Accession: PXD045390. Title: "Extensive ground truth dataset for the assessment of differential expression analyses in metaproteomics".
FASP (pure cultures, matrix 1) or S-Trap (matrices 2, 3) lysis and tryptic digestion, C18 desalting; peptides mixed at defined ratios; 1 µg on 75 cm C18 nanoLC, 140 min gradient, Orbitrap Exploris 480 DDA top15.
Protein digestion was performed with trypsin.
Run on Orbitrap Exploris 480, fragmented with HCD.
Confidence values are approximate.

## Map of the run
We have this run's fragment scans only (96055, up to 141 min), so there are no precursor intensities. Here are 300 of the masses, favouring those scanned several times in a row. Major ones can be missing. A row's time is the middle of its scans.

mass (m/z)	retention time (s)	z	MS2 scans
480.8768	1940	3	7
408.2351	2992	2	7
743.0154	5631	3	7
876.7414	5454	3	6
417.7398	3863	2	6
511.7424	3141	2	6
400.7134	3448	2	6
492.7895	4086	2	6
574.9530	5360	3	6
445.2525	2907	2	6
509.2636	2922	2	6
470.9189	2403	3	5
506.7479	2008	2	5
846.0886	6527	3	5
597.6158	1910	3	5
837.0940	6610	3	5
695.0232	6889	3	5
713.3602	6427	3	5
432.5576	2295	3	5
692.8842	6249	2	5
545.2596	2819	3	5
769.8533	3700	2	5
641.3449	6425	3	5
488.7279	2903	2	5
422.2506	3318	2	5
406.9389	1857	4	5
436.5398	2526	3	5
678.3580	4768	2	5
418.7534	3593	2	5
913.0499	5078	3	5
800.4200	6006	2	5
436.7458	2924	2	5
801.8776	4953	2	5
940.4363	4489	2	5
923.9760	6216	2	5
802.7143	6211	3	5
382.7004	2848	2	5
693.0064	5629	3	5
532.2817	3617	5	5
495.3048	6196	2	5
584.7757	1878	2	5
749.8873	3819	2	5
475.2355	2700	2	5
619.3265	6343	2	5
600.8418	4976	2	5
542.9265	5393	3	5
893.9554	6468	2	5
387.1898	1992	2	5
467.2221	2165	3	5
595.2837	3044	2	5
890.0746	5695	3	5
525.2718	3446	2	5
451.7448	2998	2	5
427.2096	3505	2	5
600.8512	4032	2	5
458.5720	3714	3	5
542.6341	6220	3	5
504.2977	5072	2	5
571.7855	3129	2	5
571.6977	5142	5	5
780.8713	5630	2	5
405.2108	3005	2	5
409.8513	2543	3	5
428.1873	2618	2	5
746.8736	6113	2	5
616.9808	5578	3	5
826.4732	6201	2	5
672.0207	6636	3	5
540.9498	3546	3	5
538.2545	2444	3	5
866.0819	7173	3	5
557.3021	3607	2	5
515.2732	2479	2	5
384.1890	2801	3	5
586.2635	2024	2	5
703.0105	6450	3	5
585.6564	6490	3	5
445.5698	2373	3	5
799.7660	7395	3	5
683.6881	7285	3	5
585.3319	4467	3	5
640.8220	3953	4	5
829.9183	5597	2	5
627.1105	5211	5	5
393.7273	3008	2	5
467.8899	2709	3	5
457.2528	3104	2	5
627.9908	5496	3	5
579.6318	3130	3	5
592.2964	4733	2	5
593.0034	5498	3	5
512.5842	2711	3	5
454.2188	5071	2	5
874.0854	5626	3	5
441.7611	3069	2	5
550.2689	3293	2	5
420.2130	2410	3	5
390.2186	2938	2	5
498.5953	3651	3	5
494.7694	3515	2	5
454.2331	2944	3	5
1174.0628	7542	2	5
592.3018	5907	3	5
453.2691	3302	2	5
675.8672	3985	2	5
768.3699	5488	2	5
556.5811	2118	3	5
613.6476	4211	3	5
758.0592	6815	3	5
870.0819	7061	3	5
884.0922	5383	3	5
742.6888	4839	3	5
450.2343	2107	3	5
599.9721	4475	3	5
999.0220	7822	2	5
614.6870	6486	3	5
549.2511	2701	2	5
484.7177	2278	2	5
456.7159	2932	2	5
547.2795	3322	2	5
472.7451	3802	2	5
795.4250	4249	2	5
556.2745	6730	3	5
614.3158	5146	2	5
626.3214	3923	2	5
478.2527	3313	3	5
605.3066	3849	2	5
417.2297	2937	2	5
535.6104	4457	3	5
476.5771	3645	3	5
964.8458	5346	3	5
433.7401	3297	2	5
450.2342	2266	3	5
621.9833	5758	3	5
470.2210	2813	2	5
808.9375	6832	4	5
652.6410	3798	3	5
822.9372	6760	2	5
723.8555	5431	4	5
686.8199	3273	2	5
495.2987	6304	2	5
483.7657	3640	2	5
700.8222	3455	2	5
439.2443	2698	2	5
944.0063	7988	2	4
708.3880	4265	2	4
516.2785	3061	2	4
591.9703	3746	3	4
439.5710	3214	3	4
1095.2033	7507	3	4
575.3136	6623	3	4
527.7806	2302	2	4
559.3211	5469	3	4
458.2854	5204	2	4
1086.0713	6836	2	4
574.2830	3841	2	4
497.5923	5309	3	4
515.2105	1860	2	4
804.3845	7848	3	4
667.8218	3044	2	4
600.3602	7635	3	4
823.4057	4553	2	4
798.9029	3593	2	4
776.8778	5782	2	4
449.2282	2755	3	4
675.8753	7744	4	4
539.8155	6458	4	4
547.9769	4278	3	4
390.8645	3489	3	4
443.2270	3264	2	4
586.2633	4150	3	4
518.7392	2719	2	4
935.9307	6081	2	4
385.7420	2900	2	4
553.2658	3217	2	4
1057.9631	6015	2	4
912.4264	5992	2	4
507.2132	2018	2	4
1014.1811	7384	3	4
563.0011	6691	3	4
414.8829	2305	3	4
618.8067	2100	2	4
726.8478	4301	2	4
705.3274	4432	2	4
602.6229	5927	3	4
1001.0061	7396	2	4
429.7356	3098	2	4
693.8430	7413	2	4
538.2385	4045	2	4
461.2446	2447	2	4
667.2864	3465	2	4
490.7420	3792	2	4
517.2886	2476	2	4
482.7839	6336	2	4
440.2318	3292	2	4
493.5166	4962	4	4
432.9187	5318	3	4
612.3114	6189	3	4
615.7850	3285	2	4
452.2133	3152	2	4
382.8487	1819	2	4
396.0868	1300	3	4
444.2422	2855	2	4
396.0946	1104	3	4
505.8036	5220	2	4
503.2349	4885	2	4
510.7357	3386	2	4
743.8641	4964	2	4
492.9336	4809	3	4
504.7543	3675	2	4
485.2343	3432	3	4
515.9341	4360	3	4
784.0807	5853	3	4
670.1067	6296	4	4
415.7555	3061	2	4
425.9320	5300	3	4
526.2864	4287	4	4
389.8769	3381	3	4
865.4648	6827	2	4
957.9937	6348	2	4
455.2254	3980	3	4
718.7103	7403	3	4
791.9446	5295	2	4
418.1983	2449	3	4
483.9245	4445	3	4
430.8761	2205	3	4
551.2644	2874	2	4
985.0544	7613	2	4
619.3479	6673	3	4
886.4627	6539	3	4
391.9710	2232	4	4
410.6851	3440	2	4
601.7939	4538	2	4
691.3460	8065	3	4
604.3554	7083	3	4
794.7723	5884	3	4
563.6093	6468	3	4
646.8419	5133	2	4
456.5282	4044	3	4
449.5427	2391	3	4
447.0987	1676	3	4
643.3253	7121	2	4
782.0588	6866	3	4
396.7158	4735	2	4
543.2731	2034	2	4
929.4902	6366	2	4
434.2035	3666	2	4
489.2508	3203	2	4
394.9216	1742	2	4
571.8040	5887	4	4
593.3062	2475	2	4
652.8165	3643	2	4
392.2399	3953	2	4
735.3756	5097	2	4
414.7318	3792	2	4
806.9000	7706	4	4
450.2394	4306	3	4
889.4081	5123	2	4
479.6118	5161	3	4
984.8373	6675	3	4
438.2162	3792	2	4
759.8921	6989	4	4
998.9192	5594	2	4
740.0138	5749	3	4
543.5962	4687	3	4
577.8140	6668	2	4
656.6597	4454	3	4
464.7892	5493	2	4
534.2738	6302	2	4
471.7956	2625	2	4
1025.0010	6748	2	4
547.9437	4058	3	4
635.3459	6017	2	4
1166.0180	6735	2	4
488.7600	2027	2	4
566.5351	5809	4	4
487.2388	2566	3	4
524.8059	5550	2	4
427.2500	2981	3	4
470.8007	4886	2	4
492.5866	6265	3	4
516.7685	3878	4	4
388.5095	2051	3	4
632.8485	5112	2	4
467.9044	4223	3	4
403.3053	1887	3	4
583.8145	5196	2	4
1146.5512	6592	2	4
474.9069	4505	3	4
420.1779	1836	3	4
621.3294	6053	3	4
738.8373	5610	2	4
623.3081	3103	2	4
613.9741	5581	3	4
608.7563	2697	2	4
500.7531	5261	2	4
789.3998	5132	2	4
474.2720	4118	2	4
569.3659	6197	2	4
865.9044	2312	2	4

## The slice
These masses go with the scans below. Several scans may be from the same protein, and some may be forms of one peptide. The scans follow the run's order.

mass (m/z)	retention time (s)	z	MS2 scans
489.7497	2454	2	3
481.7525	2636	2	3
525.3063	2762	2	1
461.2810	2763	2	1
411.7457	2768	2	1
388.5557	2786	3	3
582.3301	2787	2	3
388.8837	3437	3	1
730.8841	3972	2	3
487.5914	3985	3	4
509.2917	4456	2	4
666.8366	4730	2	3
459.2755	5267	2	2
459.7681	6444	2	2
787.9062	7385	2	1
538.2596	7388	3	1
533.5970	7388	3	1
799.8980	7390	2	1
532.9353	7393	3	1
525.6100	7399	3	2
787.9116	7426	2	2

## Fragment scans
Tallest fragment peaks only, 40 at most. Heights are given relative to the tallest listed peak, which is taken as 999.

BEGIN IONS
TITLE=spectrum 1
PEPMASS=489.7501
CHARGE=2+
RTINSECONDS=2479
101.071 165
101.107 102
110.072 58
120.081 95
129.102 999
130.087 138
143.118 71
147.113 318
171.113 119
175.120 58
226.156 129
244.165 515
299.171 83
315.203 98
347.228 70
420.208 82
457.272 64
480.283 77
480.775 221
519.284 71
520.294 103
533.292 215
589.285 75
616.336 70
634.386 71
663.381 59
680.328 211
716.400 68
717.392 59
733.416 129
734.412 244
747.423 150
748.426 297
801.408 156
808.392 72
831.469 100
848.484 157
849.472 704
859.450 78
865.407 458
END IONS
Ion assignments:
y1 +K	147.113
y3 +TV	347.228
y5 +GE	533.292
y6 +M[+15.9949]	680.328
y7 +Q	808.392
y8 +G	865.407
b2 +LG	171.113
b3 +Q	299.171
y1-H2O	129.102
y1-NH3	130.087
y8-CH4SO	801.408
a2	143.118
imm Q	101.071
imm K	101.107
Likeliest peptide: LGQM[+15.9949]GETVK
Posterior probability: 0.99
Alternative assignments: none in contention
Protein: Large ribosomal subunit protein bL9 (rplI, Q1MJ13, Rhizobium johnstonii)

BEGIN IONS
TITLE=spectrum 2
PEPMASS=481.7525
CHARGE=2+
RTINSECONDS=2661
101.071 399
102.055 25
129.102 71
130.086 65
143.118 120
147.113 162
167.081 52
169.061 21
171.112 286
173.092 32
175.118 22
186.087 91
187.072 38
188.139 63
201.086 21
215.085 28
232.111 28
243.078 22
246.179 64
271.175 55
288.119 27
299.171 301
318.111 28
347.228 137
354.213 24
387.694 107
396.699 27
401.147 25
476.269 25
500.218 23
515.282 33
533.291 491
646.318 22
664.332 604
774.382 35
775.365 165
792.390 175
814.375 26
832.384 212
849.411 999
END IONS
Compared with scan 1, the neutral mass is about 16.00 Da lighter. The peaks in common include scan 1's b2, b3, y1, y3 and y5. Shifted by that mass: that scan's y6 to 664.332, y7 to 792.390, y8 to 849.411.
Ion assignments:
y1 +K	147.113
y2 +V	246.179
y3 +T	347.228
y4 +E	476.269
y5 +G	533.291
y6 +M	664.332
y7 +Q	792.390
y7(2+)	396.699
y8 +G	849.411
b2 +LG	171.112
b3 +Q	299.171
y1-H2O	129.102
y1-NH3	130.086
y5-H2O	515.282
y6-H2O	646.318
y7-H2O	774.382
y7-NH3	775.365
y7-H2O(2+)	387.694
y8-NH3	832.384
a2	143.118
a3	271.175
internal GE-H2O	169.061
internal GQ	186.087
internal GE	187.072
internal GET	288.119
internal MGE	318.111
imm Q	101.071
imm E	102.055
Likeliest peptide: LGQMGETVK
Posterior probability: 0.99
Alternative assignments: none in contention
Protein: Large ribosomal subunit protein bL9 (rplI, Q1MJ13, Rhizobium johnstonii)

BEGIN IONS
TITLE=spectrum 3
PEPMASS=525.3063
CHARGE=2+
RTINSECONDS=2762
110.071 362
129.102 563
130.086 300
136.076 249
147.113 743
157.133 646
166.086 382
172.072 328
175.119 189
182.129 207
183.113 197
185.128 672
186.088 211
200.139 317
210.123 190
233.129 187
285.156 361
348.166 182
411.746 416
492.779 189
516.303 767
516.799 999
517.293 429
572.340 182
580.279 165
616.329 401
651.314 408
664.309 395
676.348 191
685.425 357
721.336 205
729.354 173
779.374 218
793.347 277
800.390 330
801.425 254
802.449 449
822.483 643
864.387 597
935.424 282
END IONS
Ion assignments:
y1 +K	147.113
y5	572.340
y6 +L	685.425
y7 +H	822.483
y7(2+)	411.746
y1-H2O	129.102
y1-NH3	130.086
b2-H2O	210.123
b3-NH3	348.166
b6-NH3	676.348
a2	200.139
precursor-H2O(2+)	516.303
precursor-NH3(2+)	516.799
imm H	110.071
Likeliest peptide: QVHLNTPIK
Posterior probability: 0.99
Alternative assignments: none in contention
Protein: Large ribosomal subunit protein bL9 (rplI, Q1MJ13, Rhizobium johnstonii)

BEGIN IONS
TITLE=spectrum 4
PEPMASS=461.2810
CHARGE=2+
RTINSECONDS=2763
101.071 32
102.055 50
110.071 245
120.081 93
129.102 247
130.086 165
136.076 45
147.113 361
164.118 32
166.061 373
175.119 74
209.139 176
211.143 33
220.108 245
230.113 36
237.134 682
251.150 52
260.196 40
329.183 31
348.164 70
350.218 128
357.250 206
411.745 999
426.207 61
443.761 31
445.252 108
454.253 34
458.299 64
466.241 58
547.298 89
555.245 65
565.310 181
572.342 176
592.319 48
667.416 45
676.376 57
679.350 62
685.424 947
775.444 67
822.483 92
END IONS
Relative to scan 3, the neutral mass is about 128.05 Da lighter. Recurring here: scan 3's y1, y5, y6, y7 and y7(2+).
Ion assignments:
y1 +K	147.113
y2 +I	260.196
y3 +P	357.250
y4 +T	458.299
y5 +N	572.342
y6 +L	685.424
y7 +H	822.483
y7(2+)	411.745
b2 +VH	237.134
b3 +L	350.218
b5 +NT	565.310
b7 +PI	775.444
y1-H2O	129.102
y1-NH3	130.086
y6-H2O	667.416
b5-H2O	547.298
a2	209.139
internal PI	211.143
internal HL	251.150
internal LNT	329.183
internal HLNT	466.241
imm H	110.071
Likeliest peptide: VHLNTPIK
Posterior probability: 0.99
Alternative assignments: none in contention
Protein: Large ribosomal subunit protein bL9 (rplI, Q1MJ13, Rhizobium johnstonii)

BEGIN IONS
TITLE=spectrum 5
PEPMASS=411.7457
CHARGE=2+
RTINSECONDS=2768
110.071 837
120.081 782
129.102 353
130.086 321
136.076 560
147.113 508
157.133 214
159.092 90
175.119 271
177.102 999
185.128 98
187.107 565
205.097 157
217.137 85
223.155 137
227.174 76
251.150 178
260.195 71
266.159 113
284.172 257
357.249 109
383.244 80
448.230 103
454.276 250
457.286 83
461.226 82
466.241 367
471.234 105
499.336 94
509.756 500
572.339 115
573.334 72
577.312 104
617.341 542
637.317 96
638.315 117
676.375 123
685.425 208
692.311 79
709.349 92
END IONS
Compared with scan 4, this peptide measures about 99.07 Da lighter. The peaks in common include that scan's y1, y2, y3, y5 and y6. Moved by the same mass: scan 4's b3 to 251.150 (b2 here), b5 to 466.241 (b4 here), b7 to 676.375 (b6 here).
Ion assignments:
y1 +K	147.113
y2 +I	260.195
y3 +P	357.249
y5 +NT	572.339
y6 +L	685.425
b2 +HL	251.150
b4 +NT	466.241
b6 +PI	676.375
y1-H2O	129.102
y1-NH3	130.086
b4-H2O	448.230
a2	223.155
imm H	110.071
Likeliest peptide: HLNTPIK
Posterior probability: 0.98
Alternative assignments: none in contention
Protein: Large ribosomal subunit protein bL9 (rplI, Q1MJ13, Rhizobium johnstonii)

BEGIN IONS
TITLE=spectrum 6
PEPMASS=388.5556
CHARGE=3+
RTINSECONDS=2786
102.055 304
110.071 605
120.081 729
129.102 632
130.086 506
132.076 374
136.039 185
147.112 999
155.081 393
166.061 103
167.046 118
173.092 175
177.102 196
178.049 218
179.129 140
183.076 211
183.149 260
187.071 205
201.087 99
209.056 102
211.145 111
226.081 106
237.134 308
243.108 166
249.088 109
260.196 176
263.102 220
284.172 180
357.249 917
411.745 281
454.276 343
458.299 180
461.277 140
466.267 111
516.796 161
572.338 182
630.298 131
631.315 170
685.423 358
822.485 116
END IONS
Against scan 3, the neutral mass is about 114.05 Da heavier. The peaks in common include that scan's y1, y5, y6, y7 and y7(2+).
Ion assignments:
y1 +K	147.112
y2 +I	260.196
y3 +P	357.249
y3(2+)	179.129
y4 +T	458.299
y5 +N	572.338
y6 +L	685.423
y7 +H	822.485
y7(2+)	411.745
y8(2+) +V	461.277
b2 +NQ	243.108
y1-H2O	129.102
y1-NH3	130.086
y9-NH3(2+)	516.796
b2-NH3	226.081
internal PI-CO	183.149
internal PI	211.145
internal VH	237.134
imm H	110.071
Likeliest peptide: NQVHLNTPIK
Posterior probability: 0.99
Alternative assignments: none in contention
Protein: Large ribosomal subunit protein bL9 (rplI, Q1MJ13, Rhizobium johnstonii)

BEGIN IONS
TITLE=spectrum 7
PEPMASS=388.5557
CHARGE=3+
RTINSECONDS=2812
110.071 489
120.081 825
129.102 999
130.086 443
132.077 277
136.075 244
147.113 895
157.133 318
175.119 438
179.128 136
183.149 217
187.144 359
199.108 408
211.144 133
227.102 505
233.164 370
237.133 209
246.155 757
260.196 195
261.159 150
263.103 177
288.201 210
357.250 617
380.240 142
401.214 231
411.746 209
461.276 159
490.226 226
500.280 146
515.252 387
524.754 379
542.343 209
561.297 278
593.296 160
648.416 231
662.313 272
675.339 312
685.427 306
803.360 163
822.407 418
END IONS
The same precursor as scan 6 and at about the same time. Recurring here: that scan's y1, y2, y3, y3(2+), y6, y7(2+) and y8(2+).
Ion assignments:
y1 +K	147.113
y2 +I	260.196
y3 +P	357.250
y3(2+)	179.128
y6 +LNT	685.427
y7(2+) +H	411.746
y8(2+) +V	461.276
y1-H2O	129.102
y1-NH3	130.086
imm H	110.071
Likeliest peptide: NQVHLNTPIK
Posterior probability: 0.99
Alternative assignments: none in contention
Protein: Large ribosomal subunit protein bL9 (rplI, Q1MJ13, Rhizobium johnstonii)

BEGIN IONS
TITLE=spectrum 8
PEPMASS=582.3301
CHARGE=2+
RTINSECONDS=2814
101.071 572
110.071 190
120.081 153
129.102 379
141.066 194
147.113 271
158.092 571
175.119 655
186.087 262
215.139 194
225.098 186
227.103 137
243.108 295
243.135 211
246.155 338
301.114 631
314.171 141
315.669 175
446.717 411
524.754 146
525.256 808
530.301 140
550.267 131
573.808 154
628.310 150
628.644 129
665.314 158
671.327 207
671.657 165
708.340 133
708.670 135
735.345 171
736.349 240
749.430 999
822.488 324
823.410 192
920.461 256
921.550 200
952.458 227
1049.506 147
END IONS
The same neutral mass as scan 6, at another charge and at about the same time. Recurring here: scan 6's b2, y1 and y7.
Ion assignments:
y1 +K	147.113
y7	822.488
y8 +V	921.550
b2 +NQ	243.108
y1-H2O	129.102
b2-H2O	225.098
precursor-NH3(2+)	573.808
imm Q	101.071
imm H	110.071
Likeliest peptide: NQVHLNTPIK
Posterior probability: 0.90
Alternative assignments: none in contention
Protein: Large ribosomal subunit protein bL9 (rplI, Q1MJ13, Rhizobium johnstonii)

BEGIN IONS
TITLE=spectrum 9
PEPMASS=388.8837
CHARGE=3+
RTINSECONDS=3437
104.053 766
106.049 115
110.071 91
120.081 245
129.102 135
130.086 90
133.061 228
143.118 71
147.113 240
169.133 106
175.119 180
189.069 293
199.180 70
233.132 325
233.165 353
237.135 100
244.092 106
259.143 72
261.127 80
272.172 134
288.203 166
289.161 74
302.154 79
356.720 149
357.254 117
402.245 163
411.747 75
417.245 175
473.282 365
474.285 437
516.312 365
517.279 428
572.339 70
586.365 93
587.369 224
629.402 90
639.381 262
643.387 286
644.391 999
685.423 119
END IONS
Compared with scan 7, this peptide measures about 0.98 Da heavier. Shared peaks include scan 7's y1, y6 and y7(2+).
Ion assignments:
y1 +K	147.113
y5	572.339
y6 +L	685.423
y7(2+) +H	411.747
b2 +N[+0.9840]Q	244.092
y1-H2O	129.102
y1-NH3	130.086
imm H	110.071
Likeliest peptide: N[+0.9840]QVHLNTPIK
Posterior probability: 0.80
Alternative assignments: NQ[+0.9840]VHLNTPIK [0.10]
Localization is not certain.
Protein: Large ribosomal subunit protein bL9 (rplI, Q1MJ13, Rhizobium johnstonii)

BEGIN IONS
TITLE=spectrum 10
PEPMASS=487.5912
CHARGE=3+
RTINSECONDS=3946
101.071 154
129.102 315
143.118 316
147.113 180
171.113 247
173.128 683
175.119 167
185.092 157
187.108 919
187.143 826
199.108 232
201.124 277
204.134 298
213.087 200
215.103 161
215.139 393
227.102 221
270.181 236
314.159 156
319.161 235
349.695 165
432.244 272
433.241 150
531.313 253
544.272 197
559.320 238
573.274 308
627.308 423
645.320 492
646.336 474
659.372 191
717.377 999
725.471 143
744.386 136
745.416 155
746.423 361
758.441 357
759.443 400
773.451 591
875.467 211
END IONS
Ion assignments:
y1 +K	147.113
y2 +G	204.134
y3 +D	319.161
y4 +L	432.244
y5 +V	531.313
y6 +D	646.336
y7 +A	717.377
b5	544.272
b6 +T	645.320
b7 +V	744.386
y1-H2O	129.102
y2-NH3	187.108
b2-NH3	199.108
b6-H2O	627.308
b6-H2O(2+)	314.159
internal VA-CO	143.118
internal VA	171.113
internal TV-CO	173.128
internal TV	201.124
internal DV	215.103
imm Q	101.071
Likeliest peptide: KSEAQTVADVLDGK
Posterior probability: 0.99
Alternative assignments: none in contention
Protein: Large ribosomal subunit protein bL9 (rplI, Q1MJ13, Rhizobium johnstonii)

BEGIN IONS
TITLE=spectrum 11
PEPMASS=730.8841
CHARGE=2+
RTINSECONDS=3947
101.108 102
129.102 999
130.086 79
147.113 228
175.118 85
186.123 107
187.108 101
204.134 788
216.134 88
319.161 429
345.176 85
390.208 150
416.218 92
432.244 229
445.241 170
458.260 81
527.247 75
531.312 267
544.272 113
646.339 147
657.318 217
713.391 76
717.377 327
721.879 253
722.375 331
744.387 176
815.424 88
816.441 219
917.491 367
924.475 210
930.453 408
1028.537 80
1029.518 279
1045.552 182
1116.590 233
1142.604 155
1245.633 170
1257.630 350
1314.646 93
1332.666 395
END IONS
The same neutral mass as scan 10, in a different charge state and at about the same time. Recurring here: scan 10's b7, y1, y2, y3, y4, y5, y6 and y7.
Ion assignments:
y1 +K	147.113
y2 +G	204.134
y3 +D	319.161
y4 +L	432.244
y5 +V	531.312
y6 +D	646.339
y7 +A	717.377
y8 +V	816.441
y9 +T	917.491
y10 +Q	1045.552
y11 +A	1116.590
y12 +E	1245.633
y13 +S	1332.666
b2 +KS	216.134
b3 +E	345.176
b4 +A	416.218
b5 +Q	544.272
b7 +TV	744.387
b8 +A	815.424
b9 +D	930.453
b10 +V	1029.518
b11 +L	1142.604
b12 +D	1257.630
b13 +G	1314.646
y1-H2O	129.102
y1-NH3	130.086
y2-H2O	186.123
y2-NH3	187.108
b5-NH3	527.247
a1	101.108
precursor-H2O(2+)	721.879
precursor-NH3(2+)	722.375
Likeliest peptide: KSEAQTVADVLDGK
Posterior probability: 0.99
Alternative assignments: none in contention
Protein: Large ribosomal subunit protein bL9 (rplI, Q1MJ13, Rhizobium johnstonii)

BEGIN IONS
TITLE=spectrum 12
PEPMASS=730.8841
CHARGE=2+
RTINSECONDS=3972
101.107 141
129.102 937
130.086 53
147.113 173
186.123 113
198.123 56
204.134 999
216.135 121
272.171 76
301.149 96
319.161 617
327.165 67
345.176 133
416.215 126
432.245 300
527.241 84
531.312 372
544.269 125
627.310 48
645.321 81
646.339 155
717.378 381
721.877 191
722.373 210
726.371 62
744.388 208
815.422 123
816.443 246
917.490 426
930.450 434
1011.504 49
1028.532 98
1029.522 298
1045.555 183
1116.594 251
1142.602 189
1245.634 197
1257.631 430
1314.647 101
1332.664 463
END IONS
Same precursor as scan 11 and at about the same time. Shared peaks include that scan's y6, y7, y8, y9, y10, y11, y12 and y13.
Ion assignments:
y1 +K	147.113
y2 +G	204.134
y3 +D	319.161
y4 +L	432.245
y5 +V	531.312
y6 +D	646.339
y7 +A	717.378
y8 +V	816.443
y9 +T	917.490
y10 +Q	1045.555
y11 +A	1116.594
y12 +E	1245.634
y13 +S	1332.664
b2 +KS	216.135
b3 +E	345.176
b4 +A	416.215
b5 +Q	544.269
b6 +T	645.321
b7 +V	744.388
b8 +A	815.422
b9 +D	930.450
b10 +V	1029.522
b11 +L	1142.602
b12 +D	1257.631
b13 +G	1314.647
y1-H2O	129.102
y1-NH3	130.086
y2-H2O	186.123
y3-H2O	301.149
y10-NH3	1028.532
b2-H2O	198.123
b3-H2O	327.165
b5-NH3	527.241
b6-H2O	627.310
b7-H2O	726.371
b10-H2O	1011.504
a1	101.107
precursor-H2O(2+)	721.877
precursor-NH3(2+)	722.373
Likeliest peptide: KSEAQTVADVLDGK
Posterior probability: 0.99
Alternative assignments: none in contention
Protein: Large ribosomal subunit protein bL9 (rplI, Q1MJ13, Rhizobium johnstonii)

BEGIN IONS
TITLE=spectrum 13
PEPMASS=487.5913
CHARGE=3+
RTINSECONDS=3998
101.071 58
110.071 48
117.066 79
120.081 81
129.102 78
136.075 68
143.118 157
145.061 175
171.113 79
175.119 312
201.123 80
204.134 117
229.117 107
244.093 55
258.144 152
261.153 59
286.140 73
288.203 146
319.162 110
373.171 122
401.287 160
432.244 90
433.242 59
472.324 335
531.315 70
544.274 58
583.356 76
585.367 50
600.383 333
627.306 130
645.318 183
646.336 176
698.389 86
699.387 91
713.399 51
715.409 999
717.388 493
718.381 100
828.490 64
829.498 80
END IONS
Same precursor as scan 10. Shared peaks include that scan's b5, b6, y2, y3, y4, y5, y6 and y7.
Ion assignments:
y2 +GK	204.134
y3 +D	319.162
y4 +L	432.244
y5 +V	531.315
y6 +D	646.336
y7 +A	717.388
b5	544.274
b6 +T	645.318
y1-H2O	129.102
b6-H2O	627.306
internal VAD	286.140
imm Q	101.071
Likeliest peptide: KSEAQTVADVLDGK
Posterior probability: 0.99
Alternative assignments: none in contention
Protein: Large ribosomal subunit protein bL9 (rplI, Q1MJ13, Rhizobium johnstonii)
Probable co-eluting peptide: SGIDQALIR (2+, m/z 486.78): b2 145.061, y1 175.119, b3 258.144, y2 288.203, b4 373.171, y3 401.287, y4 472.324, y5 600.383, y6 715.409, y7 828.490

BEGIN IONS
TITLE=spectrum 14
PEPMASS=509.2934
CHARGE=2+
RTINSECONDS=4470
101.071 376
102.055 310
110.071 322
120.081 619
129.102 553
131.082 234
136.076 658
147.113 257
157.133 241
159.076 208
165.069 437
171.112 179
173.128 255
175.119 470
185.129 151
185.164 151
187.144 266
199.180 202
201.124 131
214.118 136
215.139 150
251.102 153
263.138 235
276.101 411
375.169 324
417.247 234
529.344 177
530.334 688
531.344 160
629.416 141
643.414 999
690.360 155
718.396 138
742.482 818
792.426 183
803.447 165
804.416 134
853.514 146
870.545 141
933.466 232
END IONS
Ion assignments:
y1 +R	175.119
y3 +LE	417.247
y4 +L	530.334
y5 +I	643.414
y6 +V	742.482
y7 +Q	870.545
b2 +M[+15.9949]Q	276.101
b3 +V	375.169
y7-NH3	853.514
imm Q	101.071
imm E	102.055
Likeliest peptide: M[+15.9949]QVILLER
Posterior probability: 0.99
Alternative assignments: none in contention
Protein: Large ribosomal subunit protein bL9 (rplI, Q1MJ13, Rhizobium johnstonii)

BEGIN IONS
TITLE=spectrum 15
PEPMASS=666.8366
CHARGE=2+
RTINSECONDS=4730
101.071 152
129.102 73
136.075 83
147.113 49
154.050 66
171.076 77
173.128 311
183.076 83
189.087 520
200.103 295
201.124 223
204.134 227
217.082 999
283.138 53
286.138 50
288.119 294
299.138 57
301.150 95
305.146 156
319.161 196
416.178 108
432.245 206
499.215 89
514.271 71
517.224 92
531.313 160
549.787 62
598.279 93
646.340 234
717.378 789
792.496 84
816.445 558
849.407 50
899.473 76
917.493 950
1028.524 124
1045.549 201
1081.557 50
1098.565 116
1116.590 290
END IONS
Relative to scan 10, this peptide measures about 128.09 Da lighter. Shared peaks include scan 10's y1, y2, y3, y4, y5, y6 and y7. Moved by the same mass: that scan's b5 to 416.178 (b4 here), b6 to 517.224 (b5 here).
Ion assignments:
y1 +K	147.113
y2 +G	204.134
y3 +D	319.161
y4 +L	432.245
y5 +V	531.313
y6 +D	646.340
y7 +A	717.378
y8 +V	816.445
y9 +T	917.493
y10 +Q	1045.549
y11 +A	1116.590
b2 +SE	217.082
b3 +A	288.119
b4 +Q	416.178
b5 +T	517.224
y1-H2O	129.102
y3-H2O	301.150
y10-NH3	1028.524
y10-H2O(2+)	514.271
y11-H2O(2+)	549.787
b5-H2O	499.215
b6-H2O	598.279
a2	189.087
internal TV-CO	173.128
internal AQ	200.103
internal TV	201.124
internal VAD	286.138
imm Q	101.071
Likeliest peptide: SEAQTVADVLDGK
Posterior probability: 0.99
Alternative assignments: none in contention
Protein: Large ribosomal subunit protein bL9 (rplI, Q1MJ13, Rhizobium johnstonii)

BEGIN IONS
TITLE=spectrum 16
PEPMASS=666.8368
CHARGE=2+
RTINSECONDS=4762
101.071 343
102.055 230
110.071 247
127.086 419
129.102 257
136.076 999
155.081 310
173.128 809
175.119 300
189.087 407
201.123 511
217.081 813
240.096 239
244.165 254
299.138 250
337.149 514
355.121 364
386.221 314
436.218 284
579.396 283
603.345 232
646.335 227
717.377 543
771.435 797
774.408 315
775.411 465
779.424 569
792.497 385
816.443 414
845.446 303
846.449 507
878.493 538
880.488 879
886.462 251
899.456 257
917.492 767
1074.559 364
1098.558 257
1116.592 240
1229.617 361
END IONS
The same precursor as scan 15. Recurring here: that scan's b2, y6, y7, y8, y9 and y11.
Ion assignments:
y6	646.335
y7 +A	717.377
y8 +V	816.443
y9 +T	917.492
y11 +AQ	1116.592
b2 +SE	217.081
y1-H2O	129.102
a2	189.087
imm Q	101.071
imm E	102.055
Likeliest peptide: SEAQTVADVLDGK
Posterior probability: 0.90
Alternative assignments: none in contention
Protein: Large ribosomal subunit protein bL9 (rplI, Q1MJ13, Rhizobium johnstonii)
Probable co-eluting peptide: RIPIVADDYADPAAGTGAVK (3+, m/z 667.35): b5 579.396, y7 603.345, y9 771.435, b8 880.488, y10 886.462, b11 1229.617

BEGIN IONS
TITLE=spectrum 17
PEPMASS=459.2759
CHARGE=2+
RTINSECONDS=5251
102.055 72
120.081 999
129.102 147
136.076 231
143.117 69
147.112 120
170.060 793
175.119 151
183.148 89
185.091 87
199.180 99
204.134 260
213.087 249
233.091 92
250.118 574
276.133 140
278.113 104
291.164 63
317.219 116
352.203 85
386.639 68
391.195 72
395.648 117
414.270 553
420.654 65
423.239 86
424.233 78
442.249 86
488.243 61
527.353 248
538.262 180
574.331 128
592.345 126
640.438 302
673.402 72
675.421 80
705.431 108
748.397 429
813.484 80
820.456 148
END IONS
Ion assignments:
y1 +K	147.112
y2 +G	204.134
y3 +L	317.219
y4 +P	414.270
y5 +L	527.353
y6 +L	640.438
b2 +NY	278.113
b3 +L	391.195
y1-H2O	129.102
a2	250.118
imm Y	136.076
Likeliest peptide: NYLLPLGK
Posterior probability: 0.99
Alternative assignments: none in contention
Protein: Large ribosomal subunit protein bL9 (rplI, Q1MJ13, Rhizobium johnstonii)

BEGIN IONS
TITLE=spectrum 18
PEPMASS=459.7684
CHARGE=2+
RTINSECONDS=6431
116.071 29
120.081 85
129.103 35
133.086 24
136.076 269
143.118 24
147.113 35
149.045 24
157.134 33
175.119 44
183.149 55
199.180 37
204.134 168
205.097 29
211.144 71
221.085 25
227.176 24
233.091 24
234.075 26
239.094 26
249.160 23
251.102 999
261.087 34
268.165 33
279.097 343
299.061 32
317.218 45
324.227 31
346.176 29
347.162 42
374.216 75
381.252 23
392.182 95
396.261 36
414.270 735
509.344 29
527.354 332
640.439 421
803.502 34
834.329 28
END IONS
Against scan 17, this peptide measures about 0.99 Da heavier. Shared peaks include that scan's y1, y2, y3, y4, y5 and y6. Moved by the same mass: scan 17's b2 to 279.097, b3 to 392.182.
Ion assignments:
y1 +K	147.113
y2 +G	204.134
y3 +L	317.218
y4 +P	414.270
y5 +L	527.354
y6 +L	640.439
y7 +Y	803.502
b2 +N[+0.9840]Y	279.097
b3 +L	392.182
y1-H2O	129.103
y4-H2O	396.261
b2-H2O	261.087
a2	251.102
internal LP-CO	183.149
internal LL-CO	199.180
internal LP	211.144
internal LL	227.176
internal PLG	268.165
internal LLP	324.227
internal LPLG	381.252
imm Y	136.076
Likeliest peptide: N[+0.9840]YLLPLGK
Posterior probability: 0.99
Alternative assignments: none in contention
Protein: Large ribosomal subunit protein bL9 (rplI, Q1MJ13, Rhizobium johnstonii)

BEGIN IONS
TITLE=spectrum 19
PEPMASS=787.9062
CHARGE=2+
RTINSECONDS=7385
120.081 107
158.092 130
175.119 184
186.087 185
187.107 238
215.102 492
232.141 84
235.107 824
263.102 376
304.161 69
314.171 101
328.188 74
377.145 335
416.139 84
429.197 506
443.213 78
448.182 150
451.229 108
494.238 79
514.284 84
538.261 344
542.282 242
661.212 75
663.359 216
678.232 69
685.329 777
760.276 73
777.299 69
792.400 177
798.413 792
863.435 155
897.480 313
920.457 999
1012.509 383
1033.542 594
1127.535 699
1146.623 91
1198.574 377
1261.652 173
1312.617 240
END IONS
Ion assignments:
y1 +R	175.119
y2 +G	232.141
y6	663.359
y7 +E	792.400
y8 +A	863.435
y9 +G	920.457
y10 +L	1033.542
y11 +I	1146.623
y12 +D	1261.652
b2 +DV	215.102
b3 +V	314.171
b4 +D	429.197
b5 +I	542.282
y1-NH3	158.092
a2	187.107
a5	514.284
internal VDI	328.188
imm F	120.081
Likeliest peptide: DVVDILGAEGFNIGR
Posterior probability: 0.90
Alternative assignments: none in contention
Protein: Large ribosomal subunit protein bL9 (rplI, Q1MJ13, Rhizobium johnstonii)
Probable co-eluting peptide: DFNADDVIFSFER (2+, m/z 787.86): b2 263.102, y2 304.161, b3 377.145, b4 448.182, y3 451.229, y4 538.261, b6 678.232, y5 685.329, b7 777.299, y6 798.413, y7 897.480, y8 1012.509, y9 1127.535, y10 1198.574, y11 1312.617

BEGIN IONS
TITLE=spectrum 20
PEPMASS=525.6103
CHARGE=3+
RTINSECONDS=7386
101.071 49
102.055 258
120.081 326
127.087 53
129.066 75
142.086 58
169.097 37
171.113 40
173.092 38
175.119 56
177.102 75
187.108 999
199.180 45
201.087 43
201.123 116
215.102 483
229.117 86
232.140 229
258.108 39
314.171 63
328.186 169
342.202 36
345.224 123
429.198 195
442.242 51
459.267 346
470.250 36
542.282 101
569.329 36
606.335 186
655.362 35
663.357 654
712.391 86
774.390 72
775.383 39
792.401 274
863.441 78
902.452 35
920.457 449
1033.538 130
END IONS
The same neutral mass as scan 19, at another charge and at about the same time. Recurring here: that scan's b5, y1, y2, y6, y7, y8, y9 and y10.
Ion assignments:
y1 +R	175.119
y2 +G	232.140
y3 +I	345.224
y4 +N	459.267
y5 +F	606.335
y6 +G	663.357
y7 +E	792.401
y8 +A	863.441
y9 +G	920.457
y10 +L	1033.538
b2 +DV	215.102
b3 +V	314.171
b4 +D	429.198
b5 +I	542.282
b6 +L	655.362
b7 +G	712.391
y4-NH3	442.242
y7-H2O	774.390
y9-H2O	902.452
a2	187.108
internal GA-CO	101.071
internal GA	129.066
internal LG	171.113
internal AE-CO	173.092
internal AE	201.087
internal DI-CO	201.123
internal DI	229.117
internal GAE	258.108
internal VDI	328.186
internal DIL	342.202
imm E	102.055
imm F	120.081
Likeliest peptide: DVVDILGAEGFNIGR
Posterior probability: 0.99
Alternative assignments: none in contention
Protein: Large ribosomal subunit protein bL9 (rplI, Q1MJ13, Rhizobium johnstonii)

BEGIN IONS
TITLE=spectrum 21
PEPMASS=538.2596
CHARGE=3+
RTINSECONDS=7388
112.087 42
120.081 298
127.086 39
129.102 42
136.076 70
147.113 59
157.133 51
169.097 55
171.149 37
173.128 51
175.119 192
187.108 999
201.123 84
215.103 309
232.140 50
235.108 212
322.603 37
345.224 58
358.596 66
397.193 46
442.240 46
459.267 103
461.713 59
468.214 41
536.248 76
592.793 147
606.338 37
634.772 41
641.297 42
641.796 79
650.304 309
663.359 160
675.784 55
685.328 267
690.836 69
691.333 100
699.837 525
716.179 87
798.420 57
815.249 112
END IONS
Against scan 20, this peptide measures about 37.95 Da heavier. Recurring here: that scan's b2, y1, y2, y3, y4, y5 and y6.
Ion assignments:
y1 +R	175.119
y2 +G	232.140
y3 +I	345.224
y4 +N	459.267
y5 +F	606.338
y6 +G	663.359
y10(2+)	536.248
y11(2+) +I	592.793
y12(2+) +D	650.304
y13(2+) +V	699.837
b2 +DV	215.103
y4-NH3	442.240
y12-H2O(2+)	641.297
y12-NH3(2+)	641.796
y13-H2O(2+)	690.836
a2	187.108
imm R-NH3	112.087
imm F	120.081
y13-H2O(2+)+i	691.333
Likeliest peptide: DVVDILGAEGFNIGR + a calcium ion in place of two protons (+37.947 Da) (site open)
Posterior probability: 0.90
Alternative assignments: none in contention
Protein: Large ribosomal subunit protein bL9 (rplI, Q1MJ13, Rhizobium johnstonii)

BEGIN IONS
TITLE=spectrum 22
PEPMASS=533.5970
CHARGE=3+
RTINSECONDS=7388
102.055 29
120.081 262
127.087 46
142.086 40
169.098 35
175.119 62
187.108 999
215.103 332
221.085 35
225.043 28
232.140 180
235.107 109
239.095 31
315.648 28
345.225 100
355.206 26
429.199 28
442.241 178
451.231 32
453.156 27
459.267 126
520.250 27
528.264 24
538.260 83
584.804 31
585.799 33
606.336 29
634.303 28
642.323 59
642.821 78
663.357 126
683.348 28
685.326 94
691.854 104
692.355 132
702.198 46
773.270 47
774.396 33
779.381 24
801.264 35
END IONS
Relative to scan 20, this peptide measures about 23.96 Da heavier. The peaks in common include that scan's b2, b4, y1, y2, y3, y4, y5 and y6.
Ion assignments:
y1 +R	175.119
y2 +G	232.140
y3 +I	345.225
y4 +N	459.267
y5 +F	606.336
y6 +G	663.357
y11(2+)	585.799
b2 +DV	215.103
b4 +VD	429.199
y4-NH3	442.241
y10-H2O(2+)	520.250
y12-H2O(2+)	634.303
a2	187.108
internal AE[+23.9581]	225.043
imm F	120.081
Likeliest peptide: DVVDILGAEGFNIGR and an aluminium ion in place of three protons (+23.958 Da), position not fixed by the fragments
Posterior probability: 0.90
Alternative assignments: none in contention
Protein: Large ribosomal subunit protein bL9 (rplI, Q1MJ13, Rhizobium johnstonii)

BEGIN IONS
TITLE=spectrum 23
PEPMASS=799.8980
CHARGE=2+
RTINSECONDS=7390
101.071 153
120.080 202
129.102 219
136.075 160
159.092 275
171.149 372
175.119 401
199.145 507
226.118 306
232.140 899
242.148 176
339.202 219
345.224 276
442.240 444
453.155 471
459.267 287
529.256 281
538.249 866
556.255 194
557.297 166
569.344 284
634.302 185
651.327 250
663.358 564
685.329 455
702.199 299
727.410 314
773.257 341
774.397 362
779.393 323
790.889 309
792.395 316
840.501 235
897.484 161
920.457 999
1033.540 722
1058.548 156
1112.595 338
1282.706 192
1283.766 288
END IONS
Same neutral mass as scan 22, at another charge and at about the same time. A modification may sit on another residue here, which would move the fragments between the two sites. Shared peaks include that scan's y1, y2, y3, y4 and y6.
Ion assignments:
y1 +R	175.119
y2 +G	232.140
y3 +I	345.224
y4 +N	459.267
y6 +GF	663.358
y7 +E	792.395
y9 +GA	920.457
y10 +L	1033.540
b4	453.155
y4-NH3	442.240
y12-H2O(2+)	634.302
precursor-H2O(2+)	790.889
internal VV-CO	171.149
internal VV	199.145
internal LGA	242.148
imm F	120.080
Likeliest peptide: DVVDILGAEGFNIGR, carrying an aluminium ion in place of three protons (+23.958 Da) at an undetermined site
Posterior probability: 0.90
Alternative assignments: none in contention
Protein: Large ribosomal subunit protein bL9 (rplI, Q1MJ13, Rhizobium johnstonii)

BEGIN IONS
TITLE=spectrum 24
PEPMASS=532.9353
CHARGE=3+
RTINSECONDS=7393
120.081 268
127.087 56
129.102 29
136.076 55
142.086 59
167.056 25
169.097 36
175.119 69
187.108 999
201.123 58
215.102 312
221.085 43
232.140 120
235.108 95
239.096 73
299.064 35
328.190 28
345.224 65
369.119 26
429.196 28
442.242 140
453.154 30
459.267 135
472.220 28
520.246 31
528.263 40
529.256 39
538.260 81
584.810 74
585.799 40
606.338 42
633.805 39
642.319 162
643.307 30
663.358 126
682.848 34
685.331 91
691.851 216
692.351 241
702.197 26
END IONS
Compared with scan 20, the neutral mass is about 21.97 Da heavier. The peaks in common include scan 20's b2, b4, y1, y2, y3, y4, y5 and y6.
Ion assignments:
y1 +R	175.119
y2 +G	232.140
y3 +I	345.224
y4 +N	459.267
y5 +F	606.338
y6 +G	663.358
y10(2+)	528.263
y11(2+) +I	584.810
y12(2+) +D	642.319
y13(2+) +V	691.851
b2 +DV	215.102
b4 +VD	429.196
y4-NH3	442.242
y12-NH3(2+)	633.805
y13-H2O(2+)	682.848
a2	187.108
imm F	120.081
y13(2+)+i	692.351
Likeliest peptide: DVVDILGAEGFNIGR with a sodium ion in place of a proton (+21.982 Da); the site is not settled
Posterior probability: 0.90
Alternative assignments: none in contention
Protein: Large ribosomal subunit protein bL9 (rplI, Q1MJ13, Rhizobium johnstonii)

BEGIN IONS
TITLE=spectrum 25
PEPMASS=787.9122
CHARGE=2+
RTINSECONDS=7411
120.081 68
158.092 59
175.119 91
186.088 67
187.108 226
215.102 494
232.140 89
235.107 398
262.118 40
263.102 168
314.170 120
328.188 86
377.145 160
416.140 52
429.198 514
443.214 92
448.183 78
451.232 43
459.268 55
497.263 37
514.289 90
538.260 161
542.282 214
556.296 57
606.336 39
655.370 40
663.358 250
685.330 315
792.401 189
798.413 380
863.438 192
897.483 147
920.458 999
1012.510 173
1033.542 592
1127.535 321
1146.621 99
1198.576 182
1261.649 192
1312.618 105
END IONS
Same neutral mass as scan 20, at another charge and at about the same time. The peaks in common include scan 20's y2, y4, y5, y6, y7, y8, y9 and y10.
Ion assignments:
y1 +R	175.119
y2 +G	232.140
y4 +NI	459.268
y5 +F	606.336
y6 +G	663.358
y7 +E	792.401
y8 +A	863.438
y9 +G	920.458
y10 +L	1033.542
y11 +I	1146.621
y12 +D	1261.649
b2 +DV	215.102
b3 +V	314.170
b4 +D	429.198
b5 +I	542.282
b6 +L	655.370
y1-NH3	158.092
a2	187.108
a5	514.289
internal FN	262.118
internal VDI	328.188
imm F	120.081
Likeliest peptide: DVVDILGAEGFNIGR
Posterior probability: 0.99
Alternative assignments: none in contention
Protein: Large ribosomal subunit protein bL9 (rplI, Q1MJ13, Rhizobium johnstonii)
Probable co-eluting peptide: DFNADDVIFSFER (2+, m/z 787.86): b2 263.102, b3 377.145, b4 448.183, y3 451.232, y4 538.260, y5 685.330, y6 798.413, y7 897.483, y8 1012.510, y9 1127.535, y10 1198.576, y11 1312.618

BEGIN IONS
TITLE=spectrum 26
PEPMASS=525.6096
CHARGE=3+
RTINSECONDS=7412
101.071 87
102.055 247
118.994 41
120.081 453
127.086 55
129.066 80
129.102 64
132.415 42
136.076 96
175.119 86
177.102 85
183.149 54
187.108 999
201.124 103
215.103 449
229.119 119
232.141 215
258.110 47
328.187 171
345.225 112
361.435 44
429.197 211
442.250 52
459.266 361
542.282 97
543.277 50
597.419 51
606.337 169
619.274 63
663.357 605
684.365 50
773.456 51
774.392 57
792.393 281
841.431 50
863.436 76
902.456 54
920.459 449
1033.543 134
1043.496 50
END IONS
Same precursor as scan 20 and at about the same time. Recurring here: that scan's y3, y4, y5, y6, y7, y8, y9 and y10.
Ion assignments:
y1 +R	175.119
y2 +G	232.141
y3 +I	345.225
y4 +N	459.266
y5 +F	606.337
y6 +G	663.357
y7 +E	792.393
y8 +A	863.436
y9 +G	920.459
y10 +L	1033.543
b2 +DV	215.103
b4 +VD	429.197
b5 +I	542.282
y7-H2O	774.392
y9-H2O	902.456
a2	187.108
internal GA-CO	101.071
internal GA	129.066
internal DI-CO	201.124
internal DI	229.119
internal GAE	258.110
internal VDI	328.187
imm E	102.055
imm F	120.081
Likeliest peptide: DVVDILGAEGFNIGR
Posterior probability: 0.99
Alternative assignments: none in contention
Protein: Large ribosomal subunit protein bL9 (rplI, Q1MJ13, Rhizobium johnstonii)

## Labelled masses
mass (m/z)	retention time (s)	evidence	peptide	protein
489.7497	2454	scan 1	LGQM[+15.9949]GETVK	rplI
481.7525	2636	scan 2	LGQMGETVK	rplI
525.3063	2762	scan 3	QVHLNTPIK	rplI
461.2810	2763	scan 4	VHLNTPIK	rplI
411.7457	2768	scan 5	HLNTPIK	rplI
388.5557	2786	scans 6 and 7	NQVHLNTPIK	rplI
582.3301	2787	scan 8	NQVHLNTPIK	rplI
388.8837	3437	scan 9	N[+0.9840]QVHLNTPIK (site uncertain)	rplI
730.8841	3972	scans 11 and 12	KSEAQTVADVLDGK	rplI
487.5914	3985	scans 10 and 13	KSEAQTVADVLDGK	rplI
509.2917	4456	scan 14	M[+15.9949]QVILLER	rplI
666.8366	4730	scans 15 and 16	SEAQTVADVLDGK	rplI
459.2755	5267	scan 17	NYLLPLGK	rplI
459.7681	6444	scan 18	N[+0.9840]YLLPLGK	rplI
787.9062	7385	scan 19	DVVDILGAEGFNIGR	rplI
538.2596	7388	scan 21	DVVDILGAEGFNIGR with a calcium ion in place of two protons (+37.947 Da); the site is not settled	rplI
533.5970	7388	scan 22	DVVDILGAEGFNIGR with an aluminium ion in place of three protons (+23.958 Da); the site is not settled	rplI
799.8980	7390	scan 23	DVVDILGAEGFNIGR, carrying an aluminium ion in place of three protons (+23.958 Da) at an undetermined site	rplI
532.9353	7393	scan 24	DVVDILGAEGFNIGR with a sodium ion in place of a proton (+21.982 Da) (unlocalised)	rplI
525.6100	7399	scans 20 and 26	DVVDILGAEGFNIGR	rplI
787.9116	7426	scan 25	DVVDILGAEGFNIGR	rplI

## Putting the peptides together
- Scans 1, 2, 3, 4, 5, 6, 7, 8, 9, 10, 11, 12, 13, 14, 15, 16, 17, 18, 19, 20, 21, 22, 23, 24, 25 and 26: 10 peptides of Large ribosomal subunit protein bL9 (rplI, Q1MJ13, Rhizobium johnstonii). These scans cover residues 1-8, 12-20, 28-35, 62-75 and 97-121 of its 192 residues.